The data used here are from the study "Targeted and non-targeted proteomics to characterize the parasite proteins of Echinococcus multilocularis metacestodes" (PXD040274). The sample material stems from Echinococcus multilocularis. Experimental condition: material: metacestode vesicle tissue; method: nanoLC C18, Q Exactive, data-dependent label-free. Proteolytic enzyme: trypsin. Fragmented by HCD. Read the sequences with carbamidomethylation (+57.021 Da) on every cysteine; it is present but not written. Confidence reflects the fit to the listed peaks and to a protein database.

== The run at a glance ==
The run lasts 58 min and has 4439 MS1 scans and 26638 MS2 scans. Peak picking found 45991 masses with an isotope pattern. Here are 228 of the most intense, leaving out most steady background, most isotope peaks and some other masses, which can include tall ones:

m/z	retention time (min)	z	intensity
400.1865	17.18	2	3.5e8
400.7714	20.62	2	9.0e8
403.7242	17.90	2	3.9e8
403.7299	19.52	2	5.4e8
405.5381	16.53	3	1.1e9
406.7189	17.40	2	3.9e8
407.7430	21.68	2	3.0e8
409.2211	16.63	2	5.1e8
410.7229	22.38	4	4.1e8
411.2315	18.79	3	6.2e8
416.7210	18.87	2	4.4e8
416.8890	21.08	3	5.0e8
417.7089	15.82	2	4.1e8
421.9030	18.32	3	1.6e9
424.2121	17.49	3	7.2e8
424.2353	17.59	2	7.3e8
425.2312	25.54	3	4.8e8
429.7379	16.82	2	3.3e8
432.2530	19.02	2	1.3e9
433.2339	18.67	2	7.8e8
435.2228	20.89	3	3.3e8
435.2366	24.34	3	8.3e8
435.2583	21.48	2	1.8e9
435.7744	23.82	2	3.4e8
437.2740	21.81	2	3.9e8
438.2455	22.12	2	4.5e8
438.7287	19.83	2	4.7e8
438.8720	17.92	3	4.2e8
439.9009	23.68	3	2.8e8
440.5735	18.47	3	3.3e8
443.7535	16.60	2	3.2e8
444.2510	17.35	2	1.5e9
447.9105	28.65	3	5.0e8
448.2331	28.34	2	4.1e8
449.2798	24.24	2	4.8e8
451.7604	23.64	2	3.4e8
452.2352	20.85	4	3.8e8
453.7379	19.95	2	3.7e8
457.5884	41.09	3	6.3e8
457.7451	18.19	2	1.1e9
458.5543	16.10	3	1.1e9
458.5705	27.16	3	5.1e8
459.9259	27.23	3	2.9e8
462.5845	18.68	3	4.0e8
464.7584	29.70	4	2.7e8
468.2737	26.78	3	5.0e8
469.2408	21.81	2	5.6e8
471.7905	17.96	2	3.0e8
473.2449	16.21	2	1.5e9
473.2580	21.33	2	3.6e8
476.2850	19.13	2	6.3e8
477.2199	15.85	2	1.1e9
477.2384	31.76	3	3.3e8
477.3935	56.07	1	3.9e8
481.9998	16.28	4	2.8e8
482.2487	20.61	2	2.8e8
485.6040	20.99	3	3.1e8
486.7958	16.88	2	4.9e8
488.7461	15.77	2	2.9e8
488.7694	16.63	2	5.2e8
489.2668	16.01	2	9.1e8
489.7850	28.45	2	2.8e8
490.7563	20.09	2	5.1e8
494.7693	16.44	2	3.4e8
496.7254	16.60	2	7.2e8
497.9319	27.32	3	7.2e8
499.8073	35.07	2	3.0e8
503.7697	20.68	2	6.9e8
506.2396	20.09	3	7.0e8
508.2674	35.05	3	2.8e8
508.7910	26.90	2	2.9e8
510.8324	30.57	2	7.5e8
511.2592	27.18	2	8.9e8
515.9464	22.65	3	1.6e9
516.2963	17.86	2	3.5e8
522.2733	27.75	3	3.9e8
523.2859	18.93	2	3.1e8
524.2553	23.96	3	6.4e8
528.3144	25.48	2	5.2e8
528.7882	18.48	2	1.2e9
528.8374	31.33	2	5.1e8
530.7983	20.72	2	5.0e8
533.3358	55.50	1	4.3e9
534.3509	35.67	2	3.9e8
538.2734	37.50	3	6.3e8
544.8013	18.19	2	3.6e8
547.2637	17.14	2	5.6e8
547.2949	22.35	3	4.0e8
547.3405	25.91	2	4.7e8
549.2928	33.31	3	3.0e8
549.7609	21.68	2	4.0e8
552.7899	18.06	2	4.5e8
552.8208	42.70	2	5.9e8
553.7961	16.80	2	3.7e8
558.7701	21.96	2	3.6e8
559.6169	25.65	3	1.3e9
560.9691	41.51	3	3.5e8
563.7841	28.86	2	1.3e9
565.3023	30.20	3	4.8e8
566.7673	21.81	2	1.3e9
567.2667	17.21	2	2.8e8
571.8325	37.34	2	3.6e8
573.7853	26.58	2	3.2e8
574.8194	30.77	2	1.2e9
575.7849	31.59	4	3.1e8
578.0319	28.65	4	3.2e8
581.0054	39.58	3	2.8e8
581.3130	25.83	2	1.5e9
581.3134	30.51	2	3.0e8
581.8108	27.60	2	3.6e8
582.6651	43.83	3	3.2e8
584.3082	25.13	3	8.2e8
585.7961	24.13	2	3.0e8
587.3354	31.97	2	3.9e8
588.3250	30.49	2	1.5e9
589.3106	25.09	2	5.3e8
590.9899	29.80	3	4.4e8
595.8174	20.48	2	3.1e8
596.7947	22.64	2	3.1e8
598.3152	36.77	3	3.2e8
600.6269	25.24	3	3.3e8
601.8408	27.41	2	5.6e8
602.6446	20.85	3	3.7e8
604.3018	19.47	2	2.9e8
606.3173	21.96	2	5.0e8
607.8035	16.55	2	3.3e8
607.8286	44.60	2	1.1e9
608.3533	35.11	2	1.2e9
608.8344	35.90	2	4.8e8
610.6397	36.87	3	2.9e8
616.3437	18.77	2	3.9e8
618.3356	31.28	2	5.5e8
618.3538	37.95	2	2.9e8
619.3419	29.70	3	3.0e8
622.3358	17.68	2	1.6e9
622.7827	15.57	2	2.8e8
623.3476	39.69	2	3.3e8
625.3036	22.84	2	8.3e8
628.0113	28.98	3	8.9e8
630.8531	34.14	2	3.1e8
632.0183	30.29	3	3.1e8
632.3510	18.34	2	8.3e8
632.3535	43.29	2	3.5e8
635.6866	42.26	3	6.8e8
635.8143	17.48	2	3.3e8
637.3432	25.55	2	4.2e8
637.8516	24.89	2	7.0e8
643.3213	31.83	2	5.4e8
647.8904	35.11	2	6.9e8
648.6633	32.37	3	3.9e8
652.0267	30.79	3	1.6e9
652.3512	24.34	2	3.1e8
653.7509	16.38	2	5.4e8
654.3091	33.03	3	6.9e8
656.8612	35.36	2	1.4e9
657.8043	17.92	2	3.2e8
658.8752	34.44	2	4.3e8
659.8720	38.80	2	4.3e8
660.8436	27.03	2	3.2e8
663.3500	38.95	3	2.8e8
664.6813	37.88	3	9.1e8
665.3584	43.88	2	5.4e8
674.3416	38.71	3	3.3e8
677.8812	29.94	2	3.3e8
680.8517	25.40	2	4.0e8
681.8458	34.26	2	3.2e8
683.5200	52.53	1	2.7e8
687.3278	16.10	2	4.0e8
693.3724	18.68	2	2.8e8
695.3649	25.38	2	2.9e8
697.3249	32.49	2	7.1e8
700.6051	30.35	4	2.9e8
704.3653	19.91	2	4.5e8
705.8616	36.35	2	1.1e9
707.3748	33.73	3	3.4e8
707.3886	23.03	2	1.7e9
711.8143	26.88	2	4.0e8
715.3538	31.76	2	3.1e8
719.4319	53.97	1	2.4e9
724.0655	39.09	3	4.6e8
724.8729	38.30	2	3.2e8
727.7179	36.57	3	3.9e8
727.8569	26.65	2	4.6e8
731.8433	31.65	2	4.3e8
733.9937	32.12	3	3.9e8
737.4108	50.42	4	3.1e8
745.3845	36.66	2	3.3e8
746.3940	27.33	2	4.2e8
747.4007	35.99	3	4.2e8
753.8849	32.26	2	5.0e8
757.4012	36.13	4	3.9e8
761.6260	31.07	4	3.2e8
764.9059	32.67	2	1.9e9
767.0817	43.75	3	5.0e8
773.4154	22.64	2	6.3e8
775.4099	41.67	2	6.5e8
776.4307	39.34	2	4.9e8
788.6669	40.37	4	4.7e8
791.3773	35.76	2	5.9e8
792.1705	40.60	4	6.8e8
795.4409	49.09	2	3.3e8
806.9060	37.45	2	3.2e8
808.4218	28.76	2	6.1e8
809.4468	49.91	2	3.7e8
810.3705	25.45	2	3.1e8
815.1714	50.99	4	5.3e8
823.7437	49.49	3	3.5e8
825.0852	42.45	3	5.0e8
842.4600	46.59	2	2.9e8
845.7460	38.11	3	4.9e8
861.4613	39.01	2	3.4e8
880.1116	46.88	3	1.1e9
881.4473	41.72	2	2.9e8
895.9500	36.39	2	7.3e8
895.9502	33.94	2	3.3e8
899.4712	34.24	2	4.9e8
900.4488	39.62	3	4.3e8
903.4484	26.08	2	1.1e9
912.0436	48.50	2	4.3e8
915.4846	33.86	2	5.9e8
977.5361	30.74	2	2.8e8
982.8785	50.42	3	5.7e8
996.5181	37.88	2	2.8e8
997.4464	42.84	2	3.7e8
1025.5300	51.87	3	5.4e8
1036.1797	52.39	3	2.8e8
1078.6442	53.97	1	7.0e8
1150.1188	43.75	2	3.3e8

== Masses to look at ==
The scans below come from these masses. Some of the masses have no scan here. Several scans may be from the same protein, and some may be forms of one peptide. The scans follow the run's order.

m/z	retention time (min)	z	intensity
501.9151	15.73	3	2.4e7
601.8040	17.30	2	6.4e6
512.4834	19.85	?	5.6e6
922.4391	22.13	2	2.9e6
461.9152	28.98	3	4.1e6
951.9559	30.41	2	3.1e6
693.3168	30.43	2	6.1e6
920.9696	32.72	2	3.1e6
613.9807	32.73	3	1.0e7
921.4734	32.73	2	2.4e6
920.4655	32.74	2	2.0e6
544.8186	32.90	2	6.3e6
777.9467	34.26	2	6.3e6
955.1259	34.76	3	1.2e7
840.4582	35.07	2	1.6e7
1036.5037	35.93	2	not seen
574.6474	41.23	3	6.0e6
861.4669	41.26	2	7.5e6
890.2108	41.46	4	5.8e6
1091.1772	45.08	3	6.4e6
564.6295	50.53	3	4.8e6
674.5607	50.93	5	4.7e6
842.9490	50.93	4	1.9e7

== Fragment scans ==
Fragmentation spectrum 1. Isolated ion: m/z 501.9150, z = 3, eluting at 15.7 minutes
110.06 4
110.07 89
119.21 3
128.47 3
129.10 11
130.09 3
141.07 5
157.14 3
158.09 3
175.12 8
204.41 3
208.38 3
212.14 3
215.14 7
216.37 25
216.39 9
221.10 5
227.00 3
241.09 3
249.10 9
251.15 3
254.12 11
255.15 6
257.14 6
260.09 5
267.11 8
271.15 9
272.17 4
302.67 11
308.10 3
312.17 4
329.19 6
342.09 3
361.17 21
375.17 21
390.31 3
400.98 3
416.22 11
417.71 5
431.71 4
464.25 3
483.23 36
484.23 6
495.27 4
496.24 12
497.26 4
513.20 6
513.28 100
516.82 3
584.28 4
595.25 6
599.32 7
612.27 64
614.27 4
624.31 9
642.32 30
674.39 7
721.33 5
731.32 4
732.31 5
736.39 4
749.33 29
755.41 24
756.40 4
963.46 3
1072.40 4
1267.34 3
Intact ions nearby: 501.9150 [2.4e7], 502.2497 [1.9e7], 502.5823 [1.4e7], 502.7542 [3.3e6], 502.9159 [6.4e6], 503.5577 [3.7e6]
Match: NRPDEHLEPSGPR
Confidence: 99%
Alternative assignments: none
Peak assignments: 175.12 -> y1; 272.17 -> y2; 329.19 -> y3; 416.22 -> y4; 513.28 -> y5; 257.14 -> y5++; 642.32 -> y6; 755.41 -> y7; 271.15 -> b2; 483.23 -> b4; 612.27 -> b5; 749.33 -> b6; 375.17 -> b6++; 431.71 -> b7++; 158.09 -> y1-NH3; 255.15 -> y2-NH3; 312.17 -> y3-NH3; 495.27 -> y5-H2O; 624.31 -> y6-H2O; 254.12 -> b2-NH3; 595.25 -> b5-NH3; 731.32 -> b6-H2O; 732.31 -> b6-NH3; 584.28 -> a5; 721.33 -> a6; 249.10 -> int EH-H2O; 267.11 -> int EH; 110.07 -> imm. H

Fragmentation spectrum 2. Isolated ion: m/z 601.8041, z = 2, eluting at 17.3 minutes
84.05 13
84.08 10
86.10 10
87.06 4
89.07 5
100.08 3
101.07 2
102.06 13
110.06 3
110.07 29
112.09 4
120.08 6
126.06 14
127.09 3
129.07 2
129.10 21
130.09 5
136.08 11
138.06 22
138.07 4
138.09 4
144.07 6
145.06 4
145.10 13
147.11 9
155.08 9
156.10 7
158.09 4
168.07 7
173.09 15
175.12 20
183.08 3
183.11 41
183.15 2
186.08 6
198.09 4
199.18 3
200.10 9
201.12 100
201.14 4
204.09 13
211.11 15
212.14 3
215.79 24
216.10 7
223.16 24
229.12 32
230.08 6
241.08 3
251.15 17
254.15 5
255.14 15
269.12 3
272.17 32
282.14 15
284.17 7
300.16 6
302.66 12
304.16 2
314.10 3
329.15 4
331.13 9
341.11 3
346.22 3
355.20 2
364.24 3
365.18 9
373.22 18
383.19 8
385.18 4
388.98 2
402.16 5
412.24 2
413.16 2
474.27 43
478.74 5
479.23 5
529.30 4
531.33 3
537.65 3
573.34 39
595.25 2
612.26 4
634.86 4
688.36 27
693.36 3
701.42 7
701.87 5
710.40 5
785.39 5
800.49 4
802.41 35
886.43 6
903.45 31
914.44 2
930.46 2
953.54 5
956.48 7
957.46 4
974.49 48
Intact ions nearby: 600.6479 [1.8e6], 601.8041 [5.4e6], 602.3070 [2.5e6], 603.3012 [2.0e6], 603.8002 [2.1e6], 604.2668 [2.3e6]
Match: EVATNDVTTPR
Confidence: 99%
Alternative assignments: none
Peak assignments: 175.12 -> y1; 272.17 -> y2; 373.22 -> y3; 474.27 -> y4; 573.34 -> y5; 688.36 -> y6; 802.41 -> y7; 903.45 -> y8; 974.49 -> y9; 229.12 -> b2; 300.16 -> b3; 158.09 -> y1-NH3; 255.14 -> y2-NH3; 785.39 -> y7-NH3; 886.43 -> y8-NH3; 956.48 -> y9-H2O; 957.46 -> y9-NH3; 478.74 -> y9-H2O++; 479.23 -> y9-NH3++; 211.11 -> b2-H2O; 282.14 -> b3-H2O; 383.19 -> b4-H2O; 612.26 -> b6-H2O; 102.06 -> a1; 201.12 -> a2; 145.10 -> int AT-CO; 155.08 -> int AT-H2O; 173.09 -> int AT; 198.09 -> int TN-H2O; 216.10 -> int TN; 230.08 -> int ND; 329.15 -> int NDV; 331.13 -> int TND; 402.16 -> int ATND; 84.05 -> imm. E-H2O; 87.06 -> imm. N; 112.09 -> imm. R-NH3

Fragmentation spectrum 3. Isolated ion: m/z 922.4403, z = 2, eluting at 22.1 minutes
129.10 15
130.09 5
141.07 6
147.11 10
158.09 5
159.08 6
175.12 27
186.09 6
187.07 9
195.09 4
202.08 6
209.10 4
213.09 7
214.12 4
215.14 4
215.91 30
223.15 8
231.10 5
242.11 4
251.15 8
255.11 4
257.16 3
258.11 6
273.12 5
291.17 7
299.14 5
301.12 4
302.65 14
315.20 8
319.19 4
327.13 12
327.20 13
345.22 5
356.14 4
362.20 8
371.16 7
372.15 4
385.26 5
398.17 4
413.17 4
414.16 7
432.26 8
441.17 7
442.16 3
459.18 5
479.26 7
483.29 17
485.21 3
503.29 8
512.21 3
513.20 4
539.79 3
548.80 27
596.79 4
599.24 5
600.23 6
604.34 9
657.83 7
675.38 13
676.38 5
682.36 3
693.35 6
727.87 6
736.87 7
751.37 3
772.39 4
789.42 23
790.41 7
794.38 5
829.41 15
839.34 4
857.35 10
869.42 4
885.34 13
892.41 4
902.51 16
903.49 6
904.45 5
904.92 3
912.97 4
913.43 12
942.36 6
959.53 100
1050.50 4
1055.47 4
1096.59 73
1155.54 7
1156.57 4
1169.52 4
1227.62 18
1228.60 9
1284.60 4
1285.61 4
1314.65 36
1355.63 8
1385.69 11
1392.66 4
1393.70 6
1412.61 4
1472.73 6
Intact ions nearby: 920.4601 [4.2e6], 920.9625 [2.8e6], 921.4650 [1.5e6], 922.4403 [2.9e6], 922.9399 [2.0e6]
Match: ADANSASMHGLNATASAVR
Confidence: 99%
Alternative assignments: none
Peak assignments: 175.12 -> y1; 345.22 -> y3; 432.26 -> y4; 503.29 -> y5; 604.34 -> y6; 675.38 -> y7; 789.42 -> y8; 902.51 -> y9; 959.53 -> y10; 1096.59 -> y11; 548.80 -> y11++; 1227.62 -> y12; 1314.65 -> y13; 657.83 -> y13++; 1385.69 -> y14; 693.35 -> y14++; 1472.73 -> y15; 736.87 -> y15++; 829.41 -> y17++; 187.07 -> b2; 258.11 -> b3; 372.15 -> b4; 459.18 -> b5; 885.34 -> b9; 942.36 -> b10; 1055.47 -> b11; 1169.52 -> b12; 1412.61 -> b15; 158.09 -> y1-NH3; 257.16 -> y2-NH3; 772.39 -> y8-NH3; 539.79 -> y11-H2O++; 727.87 -> y15-H2O++; 441.17 -> b5-H2O; 442.16 -> b5-NH3; 512.21 -> b6-H2O; 513.20 -> b6-NH3; 599.24 -> b7-H2O; 600.23 -> b7-NH3; 159.08 -> a2; 857.35 -> a9; 913.43 -> precursor-H2O++; 186.09 -> int AN; 195.09 -> int HG; 202.08 -> int NS; 255.11 -> int ANS-H2O; 273.12 -> int ANS; 301.12 -> int DAN; 356.14 -> int SMH

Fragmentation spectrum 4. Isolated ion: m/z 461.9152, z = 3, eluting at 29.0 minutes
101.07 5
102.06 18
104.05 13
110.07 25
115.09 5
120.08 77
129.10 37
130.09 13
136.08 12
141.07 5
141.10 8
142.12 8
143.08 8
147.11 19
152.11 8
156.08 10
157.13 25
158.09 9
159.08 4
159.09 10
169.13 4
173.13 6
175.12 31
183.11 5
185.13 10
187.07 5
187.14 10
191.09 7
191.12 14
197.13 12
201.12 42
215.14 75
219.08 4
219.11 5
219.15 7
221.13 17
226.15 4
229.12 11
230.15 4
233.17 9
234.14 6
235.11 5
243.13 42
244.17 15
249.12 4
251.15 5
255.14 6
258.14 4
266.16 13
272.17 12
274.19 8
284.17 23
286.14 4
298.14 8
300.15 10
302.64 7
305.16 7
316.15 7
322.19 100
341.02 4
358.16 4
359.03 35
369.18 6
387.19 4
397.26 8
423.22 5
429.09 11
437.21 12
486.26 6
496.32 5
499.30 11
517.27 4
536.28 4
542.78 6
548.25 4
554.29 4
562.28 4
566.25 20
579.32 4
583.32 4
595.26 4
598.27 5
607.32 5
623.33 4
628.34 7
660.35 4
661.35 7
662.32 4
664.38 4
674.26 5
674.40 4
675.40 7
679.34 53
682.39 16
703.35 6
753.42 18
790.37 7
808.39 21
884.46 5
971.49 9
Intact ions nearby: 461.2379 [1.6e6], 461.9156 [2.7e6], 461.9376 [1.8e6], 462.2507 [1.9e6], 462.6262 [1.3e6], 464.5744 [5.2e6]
Match: LADISMAGEVIHK
Confidence: 99%
Alternative assignments: none
Peak assignments: 147.11 -> y1; 284.17 -> y2; 397.26 -> y3; 496.32 -> y4; 682.39 -> y6; 753.42 -> y7; 884.46 -> y8; 971.49 -> y9; 486.26 -> y9++; 185.13 -> b2; 300.15 -> b3; 129.10 -> y1-H2O; 130.09 -> y1-NH3; 266.16 -> y2-H2O; 664.38 -> y6-H2O; 157.13 -> a2; 102.06 -> imm. E; 104.05 -> imm. M; 110.07 -> imm. H

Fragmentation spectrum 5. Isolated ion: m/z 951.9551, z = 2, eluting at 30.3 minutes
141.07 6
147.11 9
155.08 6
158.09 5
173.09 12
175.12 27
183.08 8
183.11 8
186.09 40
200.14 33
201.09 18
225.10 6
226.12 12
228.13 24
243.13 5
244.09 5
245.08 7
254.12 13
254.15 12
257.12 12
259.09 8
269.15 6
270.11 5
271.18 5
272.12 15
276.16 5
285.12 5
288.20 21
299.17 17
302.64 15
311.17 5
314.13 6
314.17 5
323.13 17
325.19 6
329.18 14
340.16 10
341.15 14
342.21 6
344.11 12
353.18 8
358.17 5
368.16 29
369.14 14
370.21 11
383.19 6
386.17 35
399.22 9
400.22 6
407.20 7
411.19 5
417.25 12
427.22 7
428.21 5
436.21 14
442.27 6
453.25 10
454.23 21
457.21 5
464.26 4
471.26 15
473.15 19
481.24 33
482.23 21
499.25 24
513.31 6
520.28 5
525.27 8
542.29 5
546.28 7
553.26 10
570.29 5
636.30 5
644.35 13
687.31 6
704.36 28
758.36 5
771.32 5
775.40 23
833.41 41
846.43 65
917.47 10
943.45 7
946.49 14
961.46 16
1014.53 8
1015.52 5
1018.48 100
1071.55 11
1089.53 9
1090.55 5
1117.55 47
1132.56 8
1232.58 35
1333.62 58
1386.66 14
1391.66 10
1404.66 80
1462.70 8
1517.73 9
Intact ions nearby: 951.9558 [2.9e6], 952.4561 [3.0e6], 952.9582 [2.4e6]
Match: EAANIATDVGDAAGTEELR
Confidence: 99%
Alternative assignments: none
Peak assignments: 175.12 -> y1; 288.20 -> y2; 417.25 -> y3; 546.28 -> y4; 704.36 -> y6; 775.40 -> y7; 846.43 -> y8; 961.46 -> y9; 1018.48 -> y10; 1117.55 -> y11; 1232.58 -> y12; 1333.62 -> y13; 1404.66 -> y14; 201.09 -> b2; 272.12 -> b3; 386.17 -> b4; 499.25 -> b5; 570.29 -> b6; 158.09 -> y1-NH3; 271.18 -> y2-NH3; 400.22 -> y3-NH3; 758.36 -> y7-NH3; 1386.66 -> y14-H2O; 183.08 -> b2-H2O; 254.12 -> b3-H2O; 368.16 -> b4-H2O; 482.23 -> b5-NH3; 553.26 -> b6-NH3; 173.09 -> a2; 471.26 -> a5; 542.29 -> a6; 943.45 -> precursor-NH3++; 186.09 -> int AN; 200.14 -> int NI-CO; 228.13 -> int NI; 243.13 -> int EL; 244.09 -> int GDA; 257.12 -> int AAN; 259.09 -> int EE; 299.17 -> int ANI; 370.21 -> int AANI

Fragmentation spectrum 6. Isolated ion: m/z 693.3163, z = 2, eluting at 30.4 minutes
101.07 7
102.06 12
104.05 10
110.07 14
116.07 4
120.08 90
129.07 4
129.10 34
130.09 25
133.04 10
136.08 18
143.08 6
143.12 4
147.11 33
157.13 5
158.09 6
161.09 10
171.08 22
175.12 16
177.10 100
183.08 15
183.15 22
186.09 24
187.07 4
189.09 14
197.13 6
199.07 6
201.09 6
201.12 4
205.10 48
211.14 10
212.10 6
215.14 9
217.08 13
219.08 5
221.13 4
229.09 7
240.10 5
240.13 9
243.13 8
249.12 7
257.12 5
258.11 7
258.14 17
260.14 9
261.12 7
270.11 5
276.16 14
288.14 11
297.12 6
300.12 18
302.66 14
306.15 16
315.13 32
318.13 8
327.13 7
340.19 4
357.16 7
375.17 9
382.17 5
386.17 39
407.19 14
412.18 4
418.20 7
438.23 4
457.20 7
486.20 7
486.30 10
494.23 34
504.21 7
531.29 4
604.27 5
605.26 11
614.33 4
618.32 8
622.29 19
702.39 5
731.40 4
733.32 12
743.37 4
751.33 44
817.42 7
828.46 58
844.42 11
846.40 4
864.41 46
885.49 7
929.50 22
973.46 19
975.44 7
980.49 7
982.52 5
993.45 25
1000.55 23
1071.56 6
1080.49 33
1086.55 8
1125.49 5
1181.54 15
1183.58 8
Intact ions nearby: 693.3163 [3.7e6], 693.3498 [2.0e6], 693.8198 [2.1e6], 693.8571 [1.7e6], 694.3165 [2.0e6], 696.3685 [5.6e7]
Match: GFTSEIEQSMEK
Confidence: 99%
Alternative assignments: none
Peak assignments: 147.11 -> y1; 276.16 -> y2; 407.19 -> y3; 494.23 -> y4; 622.29 -> y5; 751.33 -> y6; 864.41 -> y7; 993.45 -> y8; 1080.49 -> y9; 1181.54 -> y10; 205.10 -> b2; 306.15 -> b3; 129.10 -> y1-H2O; 130.09 -> y1-NH3; 258.14 -> y2-H2O; 604.27 -> y5-H2O; 605.26 -> y5-NH3; 733.32 -> y6-H2O; 846.40 -> y7-H2O; 975.44 -> y8-H2O; 288.14 -> b3-H2O; 375.17 -> b4-H2O; 504.21 -> b5-H2O; 177.10 -> a2; 161.09 -> int TS-CO; 171.08 -> int TS-H2O; 189.09 -> int TS; 199.07 -> int SE-H2O; 215.14 -> int EI-CO; 217.08 -> int SE; 219.08 -> int SM; 221.13 -> int FT-CO; 240.10 -> int EQ-H2O; 243.13 -> int EI; 249.12 -> int FT; 258.11 -> int EQ; 300.12 -> int TSE-H2O; 318.13 -> int TSE; 101.07 -> imm. Q; 102.06 -> imm. E; 104.05 -> imm. M; 120.08 -> imm. F

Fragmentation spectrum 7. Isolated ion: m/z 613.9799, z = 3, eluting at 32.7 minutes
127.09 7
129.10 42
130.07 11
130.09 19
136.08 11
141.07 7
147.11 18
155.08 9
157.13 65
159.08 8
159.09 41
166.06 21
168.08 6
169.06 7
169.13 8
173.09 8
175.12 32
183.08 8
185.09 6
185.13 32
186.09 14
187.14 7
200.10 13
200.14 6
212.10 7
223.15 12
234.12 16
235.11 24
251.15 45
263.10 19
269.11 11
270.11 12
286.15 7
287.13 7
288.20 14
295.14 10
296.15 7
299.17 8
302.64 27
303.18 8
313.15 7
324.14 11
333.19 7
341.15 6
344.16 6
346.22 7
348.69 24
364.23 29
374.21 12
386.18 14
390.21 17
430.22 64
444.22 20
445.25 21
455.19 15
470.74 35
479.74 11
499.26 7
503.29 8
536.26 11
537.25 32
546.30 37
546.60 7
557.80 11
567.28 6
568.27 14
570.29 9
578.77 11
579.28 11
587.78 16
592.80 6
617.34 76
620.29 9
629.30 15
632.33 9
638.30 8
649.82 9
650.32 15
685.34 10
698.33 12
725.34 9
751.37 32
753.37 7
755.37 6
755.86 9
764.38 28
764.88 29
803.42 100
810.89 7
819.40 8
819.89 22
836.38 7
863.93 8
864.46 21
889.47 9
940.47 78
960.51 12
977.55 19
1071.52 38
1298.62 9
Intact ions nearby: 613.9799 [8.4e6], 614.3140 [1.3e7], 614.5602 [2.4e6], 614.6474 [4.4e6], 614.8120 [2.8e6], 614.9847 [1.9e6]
Match: LAQGTANLMHWATAAQR
Confidence: 99%
Alternative assignments: none
Peak assignments: 175.12 -> y1; 303.18 -> y2; 374.21 -> y3; 445.25 -> y4; 546.30 -> y5; 617.34 -> y6; 803.42 -> y7; 940.47 -> y8; 470.74 -> y8++; 1071.52 -> y9; 536.26 -> y9++; 592.80 -> y10++; 649.82 -> y11++; 685.34 -> y12++; 764.38 -> y14++; 863.93 -> y16++; 185.13 -> b2; 286.15 -> y2-NH3; 755.37 -> y14-H2O++; 755.86 -> y14-NH3++; 819.40 -> y15-H2O++; 819.89 -> y15-NH3++; 157.13 -> a2; 141.07 -> int GT-H2O; 155.08 -> int TA-H2O; 159.08 -> int GT; 173.09 -> int TA; 186.09 -> int QG; 200.10 -> int AQ; 269.11 -> int MH; 287.13 -> int QGT; 296.15 -> int HW-CO; 299.17 -> int ANL; 324.14 -> int HW; 344.16 -> int GTAN; 455.19 -> int MHW; 568.27 -> int LMHW; 159.09 -> imm. W; 764.88 -> y14++ isotope

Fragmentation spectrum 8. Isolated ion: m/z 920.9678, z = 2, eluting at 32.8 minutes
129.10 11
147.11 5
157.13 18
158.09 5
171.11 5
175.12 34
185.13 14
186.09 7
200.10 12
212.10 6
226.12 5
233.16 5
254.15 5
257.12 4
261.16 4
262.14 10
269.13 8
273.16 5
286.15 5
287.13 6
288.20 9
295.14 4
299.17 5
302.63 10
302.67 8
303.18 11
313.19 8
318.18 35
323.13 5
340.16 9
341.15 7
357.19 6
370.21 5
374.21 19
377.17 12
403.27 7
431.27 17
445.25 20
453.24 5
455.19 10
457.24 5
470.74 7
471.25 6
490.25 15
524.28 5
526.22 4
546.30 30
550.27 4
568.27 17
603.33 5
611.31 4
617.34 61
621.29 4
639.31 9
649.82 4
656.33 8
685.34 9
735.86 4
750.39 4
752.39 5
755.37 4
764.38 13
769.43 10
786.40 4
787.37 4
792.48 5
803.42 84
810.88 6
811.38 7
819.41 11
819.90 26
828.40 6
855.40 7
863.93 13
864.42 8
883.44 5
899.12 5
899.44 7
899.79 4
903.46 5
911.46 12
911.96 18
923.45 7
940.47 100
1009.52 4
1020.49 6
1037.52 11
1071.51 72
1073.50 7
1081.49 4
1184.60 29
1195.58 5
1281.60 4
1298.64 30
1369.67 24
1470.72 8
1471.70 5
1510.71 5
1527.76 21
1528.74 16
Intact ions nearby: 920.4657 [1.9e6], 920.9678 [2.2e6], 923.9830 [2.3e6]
Match: LAQGTANLMHWATAAQR via the M+1 peak
Confidence: 99%
Alternative assignments: none
Peak assignments: 175.12 -> y1; 303.18 -> y2; 374.21 -> y3; 445.25 -> y4; 546.30 -> y5; 617.34 -> y6; 803.42 -> y7; 940.47 -> y8; 470.74 -> y8++; 1071.51 -> y9; 1184.60 -> y10; 1298.64 -> y11; 649.82 -> y11++; 1369.67 -> y12; 685.34 -> y12++; 1470.72 -> y13; 735.86 -> y13++; 1527.76 -> y14; 764.38 -> y14++; 828.40 -> y15++; 863.93 -> y16++; 185.13 -> b2; 313.19 -> b3; 370.21 -> b4; 656.33 -> b7; 769.43 -> b8; 1037.52 -> b10; 158.09 -> y1-NH3; 286.15 -> y2-NH3; 357.19 -> y3-NH3; 786.40 -> y7-NH3; 923.45 -> y8-NH3; 1281.60 -> y11-NH3; 1510.71 -> y14-NH3; 755.37 -> y14-H2O++; 819.41 -> y15-H2O++; 819.90 -> y15-NH3++; 855.40 -> y16-NH3++; 453.24 -> b5-H2O; 524.28 -> b6-H2O; 639.31 -> b7-NH3; 752.39 -> b8-NH3; 883.44 -> b9-NH3; 1020.49 -> b10-NH3; 157.13 -> a2; 1009.52 -> a10; 911.46 -> precursor-H2O++; 911.96 -> precursor-NH3++; 186.09 -> int QG; 200.10 -> int AQ; 257.12 -> int AQG; 287.13 -> int QGT; 299.17 -> int ANL; 455.19 -> int MHW; 568.27 -> int LMHW

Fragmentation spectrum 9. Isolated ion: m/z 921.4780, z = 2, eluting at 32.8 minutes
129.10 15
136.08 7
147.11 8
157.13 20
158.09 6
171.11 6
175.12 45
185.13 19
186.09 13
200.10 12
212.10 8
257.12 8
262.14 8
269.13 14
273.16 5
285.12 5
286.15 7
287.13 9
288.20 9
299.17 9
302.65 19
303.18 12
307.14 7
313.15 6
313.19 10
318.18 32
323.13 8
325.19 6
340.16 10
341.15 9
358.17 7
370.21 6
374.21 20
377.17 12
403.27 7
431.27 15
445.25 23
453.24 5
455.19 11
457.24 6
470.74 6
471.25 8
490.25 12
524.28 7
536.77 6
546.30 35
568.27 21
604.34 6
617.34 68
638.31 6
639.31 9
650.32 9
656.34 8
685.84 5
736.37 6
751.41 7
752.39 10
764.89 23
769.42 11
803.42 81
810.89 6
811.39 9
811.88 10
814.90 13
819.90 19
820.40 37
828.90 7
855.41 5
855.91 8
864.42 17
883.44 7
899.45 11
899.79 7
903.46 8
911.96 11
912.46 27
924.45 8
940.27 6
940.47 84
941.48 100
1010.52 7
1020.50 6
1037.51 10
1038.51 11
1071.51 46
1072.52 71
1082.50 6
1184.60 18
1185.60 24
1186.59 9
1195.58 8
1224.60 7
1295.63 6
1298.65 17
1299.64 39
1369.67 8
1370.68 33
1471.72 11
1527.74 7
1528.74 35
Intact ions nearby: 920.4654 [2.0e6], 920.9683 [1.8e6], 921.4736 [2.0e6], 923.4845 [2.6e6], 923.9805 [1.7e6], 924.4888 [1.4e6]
Match: LAQGTANLMHWATAAQR via the M+2 peak
Confidence: 65%
Alternative assignments: LAQGTAN(deam)LMHWATAAQR via the M+1 peak 25%
Peak assignments (best match): 175.12 -> y1; 303.18 -> y2; 374.21 -> y3; 445.25 -> y4; 546.30 -> y5; 617.34 -> y6; 803.42 -> y7; 940.47 -> y8; 470.74 -> y8++; 1071.51 -> y9; 1184.60 -> y10; 1298.65 -> y11; 1369.67 -> y12; 1527.74 -> y14; 185.13 -> b2; 313.19 -> b3; 370.21 -> b4; 656.34 -> b7; 769.42 -> b8; 1037.51 -> b10; 158.09 -> y1-NH3; 286.15 -> y2-NH3; 855.41 -> y16-NH3++; 453.24 -> b5-H2O; 524.28 -> b6-H2O; 639.31 -> b7-NH3; 751.41 -> b8-H2O; 752.39 -> b8-NH3; 883.44 -> b9-NH3; 157.13 -> a2; 911.96 -> precursor-NH3++; 186.09 -> int QG; 200.10 -> int AQ; 257.12 -> int AQG; 287.13 -> int QGT; 299.17 -> int ANL; 358.17 -> int AQGT; 455.19 -> int MHW; 568.27 -> int LMHW; 855.91 -> y16-NH3++ isotope; 912.46 -> precursor-NH3++ isotope; 941.48 -> y8 isotope; 1038.51 -> b10 isotope; 1072.52 -> y9 isotope; 1185.60 -> y10 isotope; 1299.64 -> y11 isotope; 1370.68 -> y12 isotope; 1528.74 -> y14 isotope

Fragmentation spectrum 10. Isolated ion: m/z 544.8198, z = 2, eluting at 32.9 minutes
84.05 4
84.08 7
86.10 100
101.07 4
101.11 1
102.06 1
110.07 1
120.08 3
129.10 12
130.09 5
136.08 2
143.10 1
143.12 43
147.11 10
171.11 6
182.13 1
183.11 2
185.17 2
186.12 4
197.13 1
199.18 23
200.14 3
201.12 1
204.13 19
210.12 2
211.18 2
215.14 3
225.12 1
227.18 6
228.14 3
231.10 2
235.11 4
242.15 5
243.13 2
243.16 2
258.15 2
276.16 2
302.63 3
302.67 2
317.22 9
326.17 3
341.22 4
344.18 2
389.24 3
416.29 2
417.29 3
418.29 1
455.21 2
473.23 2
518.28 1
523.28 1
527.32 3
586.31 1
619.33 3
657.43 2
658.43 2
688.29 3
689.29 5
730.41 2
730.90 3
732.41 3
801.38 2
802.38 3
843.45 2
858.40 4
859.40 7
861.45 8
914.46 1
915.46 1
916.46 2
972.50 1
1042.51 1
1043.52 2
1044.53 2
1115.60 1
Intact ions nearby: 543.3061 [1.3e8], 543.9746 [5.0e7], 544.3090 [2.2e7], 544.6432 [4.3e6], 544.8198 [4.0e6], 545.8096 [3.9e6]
Match: LIELTELEK via the M+1 peak
Confidence: 95%
Alternative assignments: none
Peak assignments: 147.11 -> y1; 276.16 -> y2; 389.24 -> y3; 518.28 -> y4; 619.33 -> y5; 732.41 -> y6; 861.45 -> y7; 227.18 -> b2; 129.10 -> y1-H2O; 130.09 -> y1-NH3; 258.15 -> y2-H2O; 843.45 -> y7-H2O; 199.18 -> a2; 197.13 -> int LT-H2O; 215.14 -> int LT; 225.12 -> int IE-H2O; 231.10 -> int TE; 243.13 -> int IE; 326.17 -> int ELT-H2O; 344.18 -> int ELT; 473.23 -> int ELTE; 84.05 -> imm. E-H2O; 84.08 -> imm. K-NH3; 86.10 -> imm. L/I; 101.11 -> imm. K; 102.06 -> imm. E

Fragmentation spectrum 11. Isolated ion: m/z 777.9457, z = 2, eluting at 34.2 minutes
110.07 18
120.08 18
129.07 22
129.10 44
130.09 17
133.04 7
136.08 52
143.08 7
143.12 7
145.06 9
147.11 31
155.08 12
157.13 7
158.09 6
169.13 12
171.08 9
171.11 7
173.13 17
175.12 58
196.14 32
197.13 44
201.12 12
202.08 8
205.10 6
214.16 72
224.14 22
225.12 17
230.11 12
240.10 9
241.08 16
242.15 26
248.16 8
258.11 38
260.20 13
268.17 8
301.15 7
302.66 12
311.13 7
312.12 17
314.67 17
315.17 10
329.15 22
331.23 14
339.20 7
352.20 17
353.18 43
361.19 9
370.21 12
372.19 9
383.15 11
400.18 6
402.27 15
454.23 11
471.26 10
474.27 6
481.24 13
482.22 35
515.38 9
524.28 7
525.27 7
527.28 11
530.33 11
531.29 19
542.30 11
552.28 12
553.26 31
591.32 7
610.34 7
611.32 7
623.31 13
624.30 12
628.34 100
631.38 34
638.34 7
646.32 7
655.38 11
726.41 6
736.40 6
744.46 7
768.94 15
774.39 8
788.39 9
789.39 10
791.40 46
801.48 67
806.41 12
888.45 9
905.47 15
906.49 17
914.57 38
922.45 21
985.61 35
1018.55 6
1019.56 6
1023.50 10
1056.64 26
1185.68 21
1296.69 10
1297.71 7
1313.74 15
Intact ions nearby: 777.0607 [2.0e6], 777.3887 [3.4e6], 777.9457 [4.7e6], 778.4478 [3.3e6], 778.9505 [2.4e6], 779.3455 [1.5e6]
Match: QIQEAALGITQAALK
Confidence: 99%
Alternative assignments: none
Peak assignments: 147.11 -> y1; 260.20 -> y2; 331.23 -> y3; 402.27 -> y4; 530.33 -> y5; 631.38 -> y6; 744.46 -> y7; 801.48 -> y8; 914.57 -> y9; 985.61 -> y10; 1056.64 -> y11; 1185.68 -> y12; 1313.74 -> y13; 242.15 -> b2; 370.21 -> b3; 129.10 -> y1-H2O; 130.09 -> y1-NH3; 224.14 -> b2-H2O; 225.12 -> b2-NH3; 352.20 -> b3-H2O; 353.18 -> b3-NH3; 481.24 -> b4-H2O; 482.22 -> b4-NH3; 552.28 -> b5-H2O; 553.26 -> b5-NH3; 623.31 -> b6-H2O; 624.30 -> b6-NH3; 736.40 -> b7-H2O; 214.16 -> a2; 768.94 -> precursor-H2O++; 143.08 -> int AA; 143.12 -> int LG-CO; 171.11 -> int LG; 230.11 -> int TQ; 240.10 -> int QE-H2O; 258.11 -> int QE; 301.15 -> int TQA; 311.13 -> int QEA-H2O; 329.15 -> int QEA; 372.19 -> int TQAA; 400.18 -> int QEAA
Probable co-eluting peptide: KDLYANTVLSGGSTMYPGIADR [z=3] - 175.12 -> y1; 474.27 -> y4; 531.29 -> y5; 591.32 -> b5; 628.34 -> y6; 791.40 -> y7; 806.41 -> b7; 905.47 -> b8; 922.45 -> y8; 1023.50 -> y9

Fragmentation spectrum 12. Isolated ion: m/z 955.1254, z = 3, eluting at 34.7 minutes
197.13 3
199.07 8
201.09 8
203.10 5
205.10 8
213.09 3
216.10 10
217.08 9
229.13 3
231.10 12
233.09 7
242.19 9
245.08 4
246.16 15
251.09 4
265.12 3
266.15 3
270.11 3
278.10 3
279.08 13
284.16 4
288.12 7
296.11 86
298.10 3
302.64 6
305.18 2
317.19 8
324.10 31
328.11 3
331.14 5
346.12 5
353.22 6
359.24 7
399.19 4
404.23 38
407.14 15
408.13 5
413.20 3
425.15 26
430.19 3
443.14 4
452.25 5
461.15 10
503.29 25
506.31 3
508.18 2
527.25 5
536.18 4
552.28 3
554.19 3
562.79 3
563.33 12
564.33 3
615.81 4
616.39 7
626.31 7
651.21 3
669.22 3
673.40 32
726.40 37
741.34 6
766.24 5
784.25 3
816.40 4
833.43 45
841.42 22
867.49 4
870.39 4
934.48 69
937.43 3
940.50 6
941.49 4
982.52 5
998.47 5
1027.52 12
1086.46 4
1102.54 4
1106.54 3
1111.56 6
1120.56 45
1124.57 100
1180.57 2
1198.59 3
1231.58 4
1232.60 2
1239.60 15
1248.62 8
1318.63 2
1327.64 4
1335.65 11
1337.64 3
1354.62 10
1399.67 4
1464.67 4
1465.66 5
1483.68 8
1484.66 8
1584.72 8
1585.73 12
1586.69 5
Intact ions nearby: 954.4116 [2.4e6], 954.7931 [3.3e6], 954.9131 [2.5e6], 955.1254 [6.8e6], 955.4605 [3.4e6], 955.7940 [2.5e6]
Match: LKPVSENVDESEAESQWTCGLVSAAR via the M+1 peak
Confidence: 99%
Alternative assignments: none
Peak assignments: 246.16 -> y2; 317.19 -> y3; 404.23 -> y4; 503.29 -> y5; 673.40 -> y7; 833.43 -> y8; 934.48 -> y9; 1120.56 -> y10; 1248.62 -> y11; 1335.65 -> y12; 242.19 -> b2; 867.49 -> b8; 982.52 -> b9; 1111.56 -> b10; 1198.59 -> b11; 1327.64 -> b12; 229.13 -> y2-NH3; 816.40 -> y8-NH3; 1102.54 -> y10-H2O; 552.28 -> y10-NH3++; 1231.58 -> y11-NH3; 615.81 -> y11-H2O++; 1318.63 -> y12-NH3; 266.15 -> int PVS-H2O; 284.16 -> int PVS; 328.11 -> int ESE-H2O; 346.12 -> int ESE; 413.20 -> int PVSE; 430.19 -> int VSEN; 461.15 -> int DESE; 527.25 -> int PVSEN; 626.31 -> int PVSENV

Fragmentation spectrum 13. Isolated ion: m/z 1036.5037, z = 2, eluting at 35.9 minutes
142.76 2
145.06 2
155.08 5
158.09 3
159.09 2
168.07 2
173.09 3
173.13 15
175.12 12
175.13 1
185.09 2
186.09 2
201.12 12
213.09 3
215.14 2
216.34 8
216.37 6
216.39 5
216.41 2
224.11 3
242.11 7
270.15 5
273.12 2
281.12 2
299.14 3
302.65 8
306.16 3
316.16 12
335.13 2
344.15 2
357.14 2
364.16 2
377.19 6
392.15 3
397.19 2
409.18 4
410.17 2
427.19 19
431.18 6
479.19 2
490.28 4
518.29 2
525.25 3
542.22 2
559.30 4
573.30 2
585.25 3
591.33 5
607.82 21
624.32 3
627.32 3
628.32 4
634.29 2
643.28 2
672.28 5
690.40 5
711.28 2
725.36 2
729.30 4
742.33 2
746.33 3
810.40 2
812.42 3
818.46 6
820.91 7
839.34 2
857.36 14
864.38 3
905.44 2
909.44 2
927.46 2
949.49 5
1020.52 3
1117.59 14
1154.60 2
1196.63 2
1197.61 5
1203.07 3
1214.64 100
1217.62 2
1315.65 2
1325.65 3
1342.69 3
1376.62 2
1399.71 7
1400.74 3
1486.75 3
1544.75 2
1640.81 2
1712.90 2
Match: SLDDPGSGQPPAMQVTLAMR via the M+1 peak
Confidence: 99%
Alternative assignments: none
Peak assignments: 175.12 -> y1; 306.16 -> y2; 377.19 -> y3; 490.28 -> y4; 591.33 -> y5; 690.40 -> y6; 818.46 -> y7; 949.49 -> y8; 1020.52 -> y9; 1117.59 -> y10; 559.30 -> y10++; 1214.64 -> y11; 607.82 -> y11++; 1342.69 -> y12; 1399.71 -> y13; 1486.75 -> y14; 1640.81 -> y16; 820.91 -> y16++; 201.12 -> b2; 431.18 -> b4; 585.25 -> b6; 672.28 -> b7; 729.30 -> b8; 857.36 -> b9; 158.09 -> y1-NH3; 1196.63 -> y11-H2O; 1197.61 -> y11-NH3; 1325.65 -> y12-NH3; 711.28 -> b8-H2O; 839.34 -> b9-H2O; 173.13 -> a2; 145.06 -> int GS; 155.08 -> int PG; 185.09 -> int DP-CO; 186.09 -> int GQ; 213.09 -> int DP; 215.14 -> int TL; 242.11 -> int PGS; 273.12 -> int SGQ; 299.14 -> int PGSG; 357.14 -> int DPGS; 427.19 -> int PGSGQ; 525.25 -> int PPAMQ; 624.32 -> int PPAMQV

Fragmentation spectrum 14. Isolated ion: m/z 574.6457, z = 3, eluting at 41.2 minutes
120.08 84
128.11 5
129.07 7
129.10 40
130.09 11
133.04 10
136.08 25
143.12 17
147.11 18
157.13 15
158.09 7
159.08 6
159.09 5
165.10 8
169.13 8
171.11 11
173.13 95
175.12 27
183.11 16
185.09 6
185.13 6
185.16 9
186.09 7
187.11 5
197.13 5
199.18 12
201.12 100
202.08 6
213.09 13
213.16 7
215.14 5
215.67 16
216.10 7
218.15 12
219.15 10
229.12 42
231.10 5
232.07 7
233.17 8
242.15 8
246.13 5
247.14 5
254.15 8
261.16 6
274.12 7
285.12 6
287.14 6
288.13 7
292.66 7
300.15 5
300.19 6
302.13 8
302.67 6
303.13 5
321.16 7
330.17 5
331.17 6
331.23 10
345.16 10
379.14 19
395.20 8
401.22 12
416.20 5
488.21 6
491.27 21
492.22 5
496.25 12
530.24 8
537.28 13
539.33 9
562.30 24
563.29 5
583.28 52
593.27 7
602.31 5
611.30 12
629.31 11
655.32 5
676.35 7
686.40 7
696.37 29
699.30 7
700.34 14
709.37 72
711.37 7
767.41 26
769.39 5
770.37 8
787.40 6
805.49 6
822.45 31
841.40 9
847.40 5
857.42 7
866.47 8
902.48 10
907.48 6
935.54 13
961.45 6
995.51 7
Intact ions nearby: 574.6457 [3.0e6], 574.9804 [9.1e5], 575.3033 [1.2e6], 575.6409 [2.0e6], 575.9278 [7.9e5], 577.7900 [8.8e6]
Match: TVVSNTGQLIFACLAK
Confidence: 99%
Alternative assignments: none
Peak assignments: 147.11 -> y1; 218.15 -> y2; 331.23 -> y3; 491.27 -> y4; 562.30 -> y5; 709.37 -> y6; 822.45 -> y7; 935.54 -> y8; 201.12 -> b2; 300.19 -> b3; 602.31 -> b6; 787.40 -> b8; 129.10 -> y1-H2O; 130.09 -> y1-NH3; 183.11 -> b2-H2O; 769.39 -> b8-H2O; 770.37 -> b8-NH3; 173.13 -> a2; 285.12 -> int SNT-H2O; 287.14 -> int TGQ; 303.13 -> int SNT; 345.16 -> int ACL; 379.14 -> int FAC; 416.20 -> int ACLA; 120.08 -> imm. F; 133.04 -> imm. C(cam)
Probable co-eluting peptide: EVVTEAVEVAISTGYR [z=3] - 175.12 -> y1; 229.12 -> b2; 395.20 -> y3; 496.25 -> y4; 583.28 -> y5; 629.31 -> b6; 696.37 -> y6; 767.41 -> y7; 857.42 -> b8; 866.47 -> y8; 995.51 -> y9

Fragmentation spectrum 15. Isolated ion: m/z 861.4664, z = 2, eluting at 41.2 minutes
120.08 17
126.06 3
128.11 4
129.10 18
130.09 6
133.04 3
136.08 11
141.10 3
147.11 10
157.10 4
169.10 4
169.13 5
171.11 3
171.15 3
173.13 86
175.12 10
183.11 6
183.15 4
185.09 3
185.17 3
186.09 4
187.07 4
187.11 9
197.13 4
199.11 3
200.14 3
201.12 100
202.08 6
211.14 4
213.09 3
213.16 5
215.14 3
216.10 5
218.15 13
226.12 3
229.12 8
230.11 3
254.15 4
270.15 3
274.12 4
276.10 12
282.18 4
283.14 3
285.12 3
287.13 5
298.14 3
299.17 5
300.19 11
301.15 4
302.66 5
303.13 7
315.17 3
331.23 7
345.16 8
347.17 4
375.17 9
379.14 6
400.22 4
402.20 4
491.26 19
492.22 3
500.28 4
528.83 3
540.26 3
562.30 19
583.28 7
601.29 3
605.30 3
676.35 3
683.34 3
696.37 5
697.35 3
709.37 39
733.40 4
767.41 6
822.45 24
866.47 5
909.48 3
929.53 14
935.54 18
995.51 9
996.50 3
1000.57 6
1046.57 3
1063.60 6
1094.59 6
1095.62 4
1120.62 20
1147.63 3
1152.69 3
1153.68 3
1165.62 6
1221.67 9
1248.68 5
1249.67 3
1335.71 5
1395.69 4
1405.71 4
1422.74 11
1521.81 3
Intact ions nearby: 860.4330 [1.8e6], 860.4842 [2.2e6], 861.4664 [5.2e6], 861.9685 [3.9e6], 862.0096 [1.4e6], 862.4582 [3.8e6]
Same neutral mass as scan 14, in a different charge state and at about the same time. The peaks in common include scan 14's y1, y2, y3, y4, y5, y6, y7 and y8.
Match: TVVSNTGQLIFACLAK
Confidence: 99%
Alternative assignments: none
Peak assignments: 147.11 -> y1; 218.15 -> y2; 331.23 -> y3; 491.26 -> y4; 562.30 -> y5; 709.37 -> y6; 822.45 -> y7; 935.54 -> y8; 1063.60 -> y9; 1120.62 -> y10; 1221.67 -> y11; 1335.71 -> y12; 1422.74 -> y13; 1521.81 -> y14; 201.12 -> b2; 300.19 -> b3; 129.10 -> y1-H2O; 130.09 -> y1-NH3; 200.14 -> y2-H2O; 1046.57 -> y9-NH3; 1405.71 -> y13-NH3; 183.11 -> b2-H2O; 282.18 -> b3-H2O; 173.13 -> a2; 169.10 -> int VS-H2O; 186.09 -> int GQ; 187.11 -> int VS; 202.08 -> int SN; 216.10 -> int NT; 274.12 -> int CL; 283.14 -> int VSN-H2O; 285.12 -> int SNT-H2O; 287.13 -> int TGQ; 299.17 -> int GQL; 301.15 -> int VSN; 303.13 -> int SNT; 345.16 -> int ACL; 379.14 -> int FAC; 400.22 -> int VVSN; 402.20 -> int VSNT; 120.08 -> imm. F; 133.04 -> imm. C(cam)
Probable co-eluting peptide: EVVTEAVEVAISTGYR [z=2] - 175.12 -> y1; 229.12 -> b2; 583.28 -> y5; 696.37 -> y6; 767.41 -> y7; 995.51 -> y9; 1165.62 -> y11

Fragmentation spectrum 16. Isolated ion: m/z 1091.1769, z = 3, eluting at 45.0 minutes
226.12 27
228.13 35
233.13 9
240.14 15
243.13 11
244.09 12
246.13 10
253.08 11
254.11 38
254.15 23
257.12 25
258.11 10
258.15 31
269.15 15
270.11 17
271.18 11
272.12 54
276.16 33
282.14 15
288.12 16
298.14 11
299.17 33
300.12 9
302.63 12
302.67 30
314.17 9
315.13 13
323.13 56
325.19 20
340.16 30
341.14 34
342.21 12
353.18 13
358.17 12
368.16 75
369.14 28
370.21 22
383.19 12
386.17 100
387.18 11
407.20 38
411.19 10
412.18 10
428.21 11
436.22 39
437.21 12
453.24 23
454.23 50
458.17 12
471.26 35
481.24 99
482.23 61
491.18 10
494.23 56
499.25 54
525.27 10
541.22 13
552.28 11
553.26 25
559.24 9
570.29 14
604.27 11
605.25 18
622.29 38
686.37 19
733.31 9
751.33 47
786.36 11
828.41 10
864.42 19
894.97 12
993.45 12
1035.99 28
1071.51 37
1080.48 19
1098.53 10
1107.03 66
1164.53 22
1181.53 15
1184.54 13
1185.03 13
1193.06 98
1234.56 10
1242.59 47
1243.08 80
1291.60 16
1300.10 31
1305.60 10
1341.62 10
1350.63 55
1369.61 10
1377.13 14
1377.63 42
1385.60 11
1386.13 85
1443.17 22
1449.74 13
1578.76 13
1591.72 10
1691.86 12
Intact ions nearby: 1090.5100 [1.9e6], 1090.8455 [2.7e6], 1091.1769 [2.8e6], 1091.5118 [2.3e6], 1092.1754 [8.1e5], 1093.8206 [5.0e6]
Match: EAANIATDVGDAAGTEELRGFTSEIEQSMEK via the M+2 peak
Confidence: 99%
Alternative assignments: none
Peak assignments: 276.16 -> y2; 407.20 -> y3; 494.23 -> y4; 622.29 -> y5; 751.33 -> y6; 864.42 -> y7; 993.45 -> y8; 1080.48 -> y9; 1181.53 -> y10; 1035.99 -> y18++; 1071.51 -> y19++; 1107.03 -> y20++; 1164.53 -> y21++; 1193.06 -> y22++; 1242.59 -> y23++; 1300.10 -> y24++; 1350.63 -> y25++; 1386.13 -> y26++; 272.12 -> b3; 386.17 -> b4; 499.25 -> b5; 570.29 -> b6; 786.36 -> b8; 258.15 -> y2-H2O; 604.27 -> y5-H2O; 605.25 -> y5-NH3; 733.31 -> y6-H2O; 1098.53 -> y20-NH3++; 1184.54 -> y22-NH3++; 1291.60 -> y24-NH3++; 1341.62 -> y25-H2O++; 1377.13 -> y26-H2O++; 1377.63 -> y26-NH3++; 254.11 -> b3-H2O; 368.16 -> b4-H2O; 369.14 -> b4-NH3; 481.24 -> b5-H2O; 482.23 -> b5-NH3; 552.28 -> b6-H2O; 553.26 -> b6-NH3; 358.17 -> a4; 471.26 -> a5; 228.13 -> int NI; 243.13 -> int EL; 244.09 -> int GDA; 257.12 -> int AAN; 258.11 -> int EQ; 270.11 -> int ATD-H2O; 288.12 -> int ATD; 299.17 -> int ANI; 315.13 -> int GDAA; 370.21 -> int AANI; 1243.08 -> y23++ isotope

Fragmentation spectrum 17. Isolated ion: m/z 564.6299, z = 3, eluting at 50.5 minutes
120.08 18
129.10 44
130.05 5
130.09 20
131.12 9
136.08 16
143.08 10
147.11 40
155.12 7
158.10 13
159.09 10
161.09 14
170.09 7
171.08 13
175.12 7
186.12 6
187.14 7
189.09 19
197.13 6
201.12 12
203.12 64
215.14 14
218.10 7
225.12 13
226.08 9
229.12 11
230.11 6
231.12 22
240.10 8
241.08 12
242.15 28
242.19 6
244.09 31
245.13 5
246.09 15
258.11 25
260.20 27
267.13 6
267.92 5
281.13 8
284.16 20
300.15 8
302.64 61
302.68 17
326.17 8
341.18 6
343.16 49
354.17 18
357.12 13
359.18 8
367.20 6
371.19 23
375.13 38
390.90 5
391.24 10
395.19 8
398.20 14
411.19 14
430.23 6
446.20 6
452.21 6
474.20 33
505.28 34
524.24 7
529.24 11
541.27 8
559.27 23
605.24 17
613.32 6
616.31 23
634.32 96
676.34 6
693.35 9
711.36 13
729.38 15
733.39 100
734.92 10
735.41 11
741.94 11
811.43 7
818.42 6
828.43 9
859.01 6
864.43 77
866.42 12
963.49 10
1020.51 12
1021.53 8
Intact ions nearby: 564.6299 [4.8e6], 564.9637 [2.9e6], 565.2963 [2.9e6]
Match: STLQELGVMVENMIK
Confidence: 99%
Alternative assignments: none
Peak assignments: 147.11 -> y1; 260.20 -> y2; 391.24 -> y3; 505.28 -> y4; 634.32 -> y5; 733.39 -> y6; 367.20 -> y6++; 864.43 -> y7; 963.49 -> y8; 1020.51 -> y9; 189.09 -> b2; 430.23 -> b4; 559.27 -> b5; 729.38 -> b7; 828.43 -> b8; 129.10 -> y1-H2O; 130.09 -> y1-NH3; 242.19 -> y2-H2O; 616.31 -> y5-H2O; 171.08 -> b2-H2O; 284.16 -> b3-H2O; 541.27 -> b5-H2O; 711.36 -> b7-H2O; 811.43 -> b8-NH3; 161.09 -> a2; 300.15 -> int ELG; 343.16 -> int VEN; 357.12 -> int ENM-H2O; 359.18 -> int NMI; 371.19 -> int LQE; 375.13 -> int ENM; 474.20 -> int MVEN

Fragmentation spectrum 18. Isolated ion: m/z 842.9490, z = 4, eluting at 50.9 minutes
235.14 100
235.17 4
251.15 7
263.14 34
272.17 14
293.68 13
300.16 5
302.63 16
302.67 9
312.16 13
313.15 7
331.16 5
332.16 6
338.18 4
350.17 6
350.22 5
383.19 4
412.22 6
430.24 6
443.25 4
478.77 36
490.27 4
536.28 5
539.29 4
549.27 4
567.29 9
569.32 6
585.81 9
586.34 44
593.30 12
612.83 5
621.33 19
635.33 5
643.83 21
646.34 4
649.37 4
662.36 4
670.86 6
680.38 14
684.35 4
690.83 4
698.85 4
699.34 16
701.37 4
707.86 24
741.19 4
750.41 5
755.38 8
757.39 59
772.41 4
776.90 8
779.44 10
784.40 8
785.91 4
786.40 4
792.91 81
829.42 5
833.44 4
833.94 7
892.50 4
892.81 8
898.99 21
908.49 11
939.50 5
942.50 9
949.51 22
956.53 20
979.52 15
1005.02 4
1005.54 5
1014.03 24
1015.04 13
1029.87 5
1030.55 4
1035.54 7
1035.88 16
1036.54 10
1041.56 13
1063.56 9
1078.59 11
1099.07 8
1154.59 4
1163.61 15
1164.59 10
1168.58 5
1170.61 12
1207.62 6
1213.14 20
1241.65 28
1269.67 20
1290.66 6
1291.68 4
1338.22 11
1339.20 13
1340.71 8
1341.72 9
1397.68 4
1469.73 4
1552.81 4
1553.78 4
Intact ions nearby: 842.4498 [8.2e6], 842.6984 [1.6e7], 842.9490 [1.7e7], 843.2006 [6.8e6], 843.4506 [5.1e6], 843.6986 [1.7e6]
Match: YVSAATVHLVEAVETLVAVQTNDALADSARPR via the M+2 peak
Confidence: 99%
Alternative assignments: none
Peak assignments: 272.17 -> y2; 586.34 -> y5; 293.68 -> y5++; 701.37 -> y6; 772.41 -> y7; 443.25 -> y8++; 956.53 -> y9; 478.77 -> y9++; 536.28 -> y10++; 643.83 -> y12++; 707.86 -> y13++; 757.39 -> y14++; 792.91 -> y15++; 898.99 -> y17++; 949.51 -> y18++; 1014.03 -> y19++; 1063.56 -> y20++; 1099.07 -> y21++; 1163.61 -> y22++; 1213.14 -> y23++; 1269.67 -> y24++; 1338.22 -> y25++; 1552.81 -> y30++; 1035.54 -> y30+++; 263.14 -> b2; 350.17 -> b3; 593.30 -> b6; 829.42 -> b8; 942.50 -> b9; 1041.56 -> b10; 1170.61 -> b11; 585.81 -> b11++; 1241.65 -> b12; 621.33 -> b12++; 1340.71 -> b13; 670.86 -> b13++; 785.91 -> b15++; 569.32 -> y5-NH3; 684.35 -> y6-NH3; 755.38 -> y7-NH3; 939.50 -> y9-NH3; 1168.58 -> y11-NH3; 1397.68 -> y13-NH3; 698.85 -> y13-H2O++; 699.34 -> y13-NH3++; 784.40 -> y15-NH3++; 833.94 -> y16-NH3++; 1005.02 -> y19-H2O++; 1154.59 -> y22-H2O++; 332.16 -> b3-H2O; 776.90 -> b15-H2O++; 833.44 -> b16-H2O++; 235.14 -> a2; 251.15 -> int HL; 300.16 -> int VEA; 331.16 -> int SAAT; 338.18 -> int TVH; 350.22 -> int VHL; 1035.88 -> y30+++ isotope; 1341.72 -> b13 isotope

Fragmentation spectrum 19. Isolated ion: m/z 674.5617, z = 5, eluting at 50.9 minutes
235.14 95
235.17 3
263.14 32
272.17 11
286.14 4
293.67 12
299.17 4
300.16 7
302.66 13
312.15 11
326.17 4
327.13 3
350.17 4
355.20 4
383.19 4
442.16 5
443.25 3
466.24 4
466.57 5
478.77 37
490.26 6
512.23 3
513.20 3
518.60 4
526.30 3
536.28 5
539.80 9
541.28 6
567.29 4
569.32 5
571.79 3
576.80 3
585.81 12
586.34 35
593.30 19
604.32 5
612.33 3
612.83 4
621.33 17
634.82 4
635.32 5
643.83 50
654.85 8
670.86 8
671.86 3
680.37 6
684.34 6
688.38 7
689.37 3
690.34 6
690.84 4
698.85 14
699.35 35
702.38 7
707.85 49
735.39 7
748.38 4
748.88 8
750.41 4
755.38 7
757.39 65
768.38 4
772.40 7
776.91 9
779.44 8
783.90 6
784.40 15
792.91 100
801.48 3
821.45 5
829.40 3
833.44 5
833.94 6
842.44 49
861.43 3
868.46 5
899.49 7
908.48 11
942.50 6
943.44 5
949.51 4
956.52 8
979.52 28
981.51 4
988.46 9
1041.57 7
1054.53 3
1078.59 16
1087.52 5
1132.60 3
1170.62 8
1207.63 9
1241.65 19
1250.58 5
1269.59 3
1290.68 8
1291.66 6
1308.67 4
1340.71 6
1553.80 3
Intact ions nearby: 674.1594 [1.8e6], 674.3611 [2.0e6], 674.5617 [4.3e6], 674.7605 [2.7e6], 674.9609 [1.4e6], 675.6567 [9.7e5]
Match: YVSAATVHLVEAVETLVAVQTNDALADSARPR via the M+2 peak
Confidence: 99%
Alternative assignments: none
Peak assignments: 272.17 -> y2; 586.34 -> y5; 293.67 -> y5++; 772.40 -> y7; 443.25 -> y8++; 956.52 -> y9; 478.77 -> y9++; 536.28 -> y10++; 643.83 -> y12++; 707.85 -> y13++; 757.39 -> y14++; 792.91 -> y15++; 949.51 -> y18++; 263.14 -> b2; 350.17 -> b3; 942.50 -> b9; 1041.57 -> b10; 1170.62 -> b11; 585.81 -> b11++; 1241.65 -> b12; 621.33 -> b12++; 1340.71 -> b13; 670.86 -> b13++; 735.39 -> b14++; 842.44 -> b16++; 569.32 -> y5-NH3; 684.34 -> y6-NH3; 755.38 -> y7-NH3; 868.46 -> y8-NH3; 1054.53 -> y10-NH3; 634.82 -> y12-H2O++; 698.85 -> y13-H2O++; 699.35 -> y13-NH3++; 748.38 -> y14-H2O++; 748.88 -> y14-NH3++; 783.90 -> y15-H2O++; 784.40 -> y15-NH3++; 612.33 -> b12-H2O++; 776.91 -> b15-H2O++; 833.44 -> b16-H2O++; 235.14 -> a2; 299.17 -> int AVQ; 300.16 -> int VEA; 635.32 -> y12-H2O++ isotope; 833.94 -> b16-H2O++ isotope

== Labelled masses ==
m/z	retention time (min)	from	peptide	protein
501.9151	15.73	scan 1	NRPDEHLEPSGPR	Talin 2 (A0A068XTY4)
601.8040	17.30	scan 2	EVATNDVTTPR	Talin 2 (A0A068XTY4)
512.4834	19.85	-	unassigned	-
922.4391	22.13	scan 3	ADANSASMHGLNATASAVR	Talin 2 (A0A068XTY4)
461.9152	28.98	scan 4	LADISMAGEVIHK	Talin 2 (A0A068XTY4)
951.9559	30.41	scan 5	EAANIATDVGDAAGTEELR	Talin 2 (A0A068XTY4)
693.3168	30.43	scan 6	GFTSEIEQSMEK	Talin 2 (A0A068XTY4)
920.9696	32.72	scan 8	LAQGTANLMHWATAAQR via the M+1 peak	Talin 2 (A0A068XTY4)
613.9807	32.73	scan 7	LAQGTANLMHWATAAQR	Talin 2 (A0A068XTY4)
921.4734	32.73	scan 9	LAQGTANLMHWATAAQR via the M+2 peak (uncertain)	Talin 2 (A0A068XTY4)
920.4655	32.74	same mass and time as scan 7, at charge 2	LAQGTANLMHWATAAQR	Talin 2 (A0A068XTY4)
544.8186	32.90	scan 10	LIELTELEK via the M+1 peak	Talin 2 (A0A068XTY4)
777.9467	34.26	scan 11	QIQEAALGITQAALK	Talin 2 (A0A068XTY4)
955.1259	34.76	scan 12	LKPVSENVDESEAESQWTCGLVSAAR via the M+1 peak	Talin 2 (A0A068XTY4)
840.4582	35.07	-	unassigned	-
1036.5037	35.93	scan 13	SLDDPGSGQPPAMQVTLAMR via the M+1 peak	Talin 2 (A0A068XTY4)
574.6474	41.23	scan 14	TVVSNTGQLIFACLAK	Talin 2 (A0A068XTY4)
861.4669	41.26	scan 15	TVVSNTGQLIFACLAK	Talin 2 (A0A068XTY4)
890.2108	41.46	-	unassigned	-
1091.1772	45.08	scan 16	EAANIATDVGDAAGTEELRGFTSEIEQSMEK via the M+2 peak	Talin 2 (A0A068XTY4)
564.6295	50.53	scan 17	STLQELGVMVENMIK	Talin 2 (A0A068XTY4)
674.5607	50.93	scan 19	YVSAATVHLVEAVETLVAVQTNDALADSARPR via the M+2 peak	Talin 2 (A0A068XTY4)
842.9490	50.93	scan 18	YVSAATVHLVEAVETLVAVQTNDALADSARPR via the M+2 peak	Talin 2 (A0A068XTY4)

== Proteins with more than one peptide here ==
- Scans 1, 2, 3, 4, 5, 6, 7, 8, 9, 10, 11, 12, 13, 14, 15, 16, 17, 18 and 19: 15 peptides of Talin 2 (EmuJ_001166200, A0A068XTY4). These scans cover residues 2492-2517, 2528-2540, 2591-2625, 2699-2729, 2770-2786, 2794-2851, 2863-2897, 2903-2911 and 2914-2926 of its 3006 residues.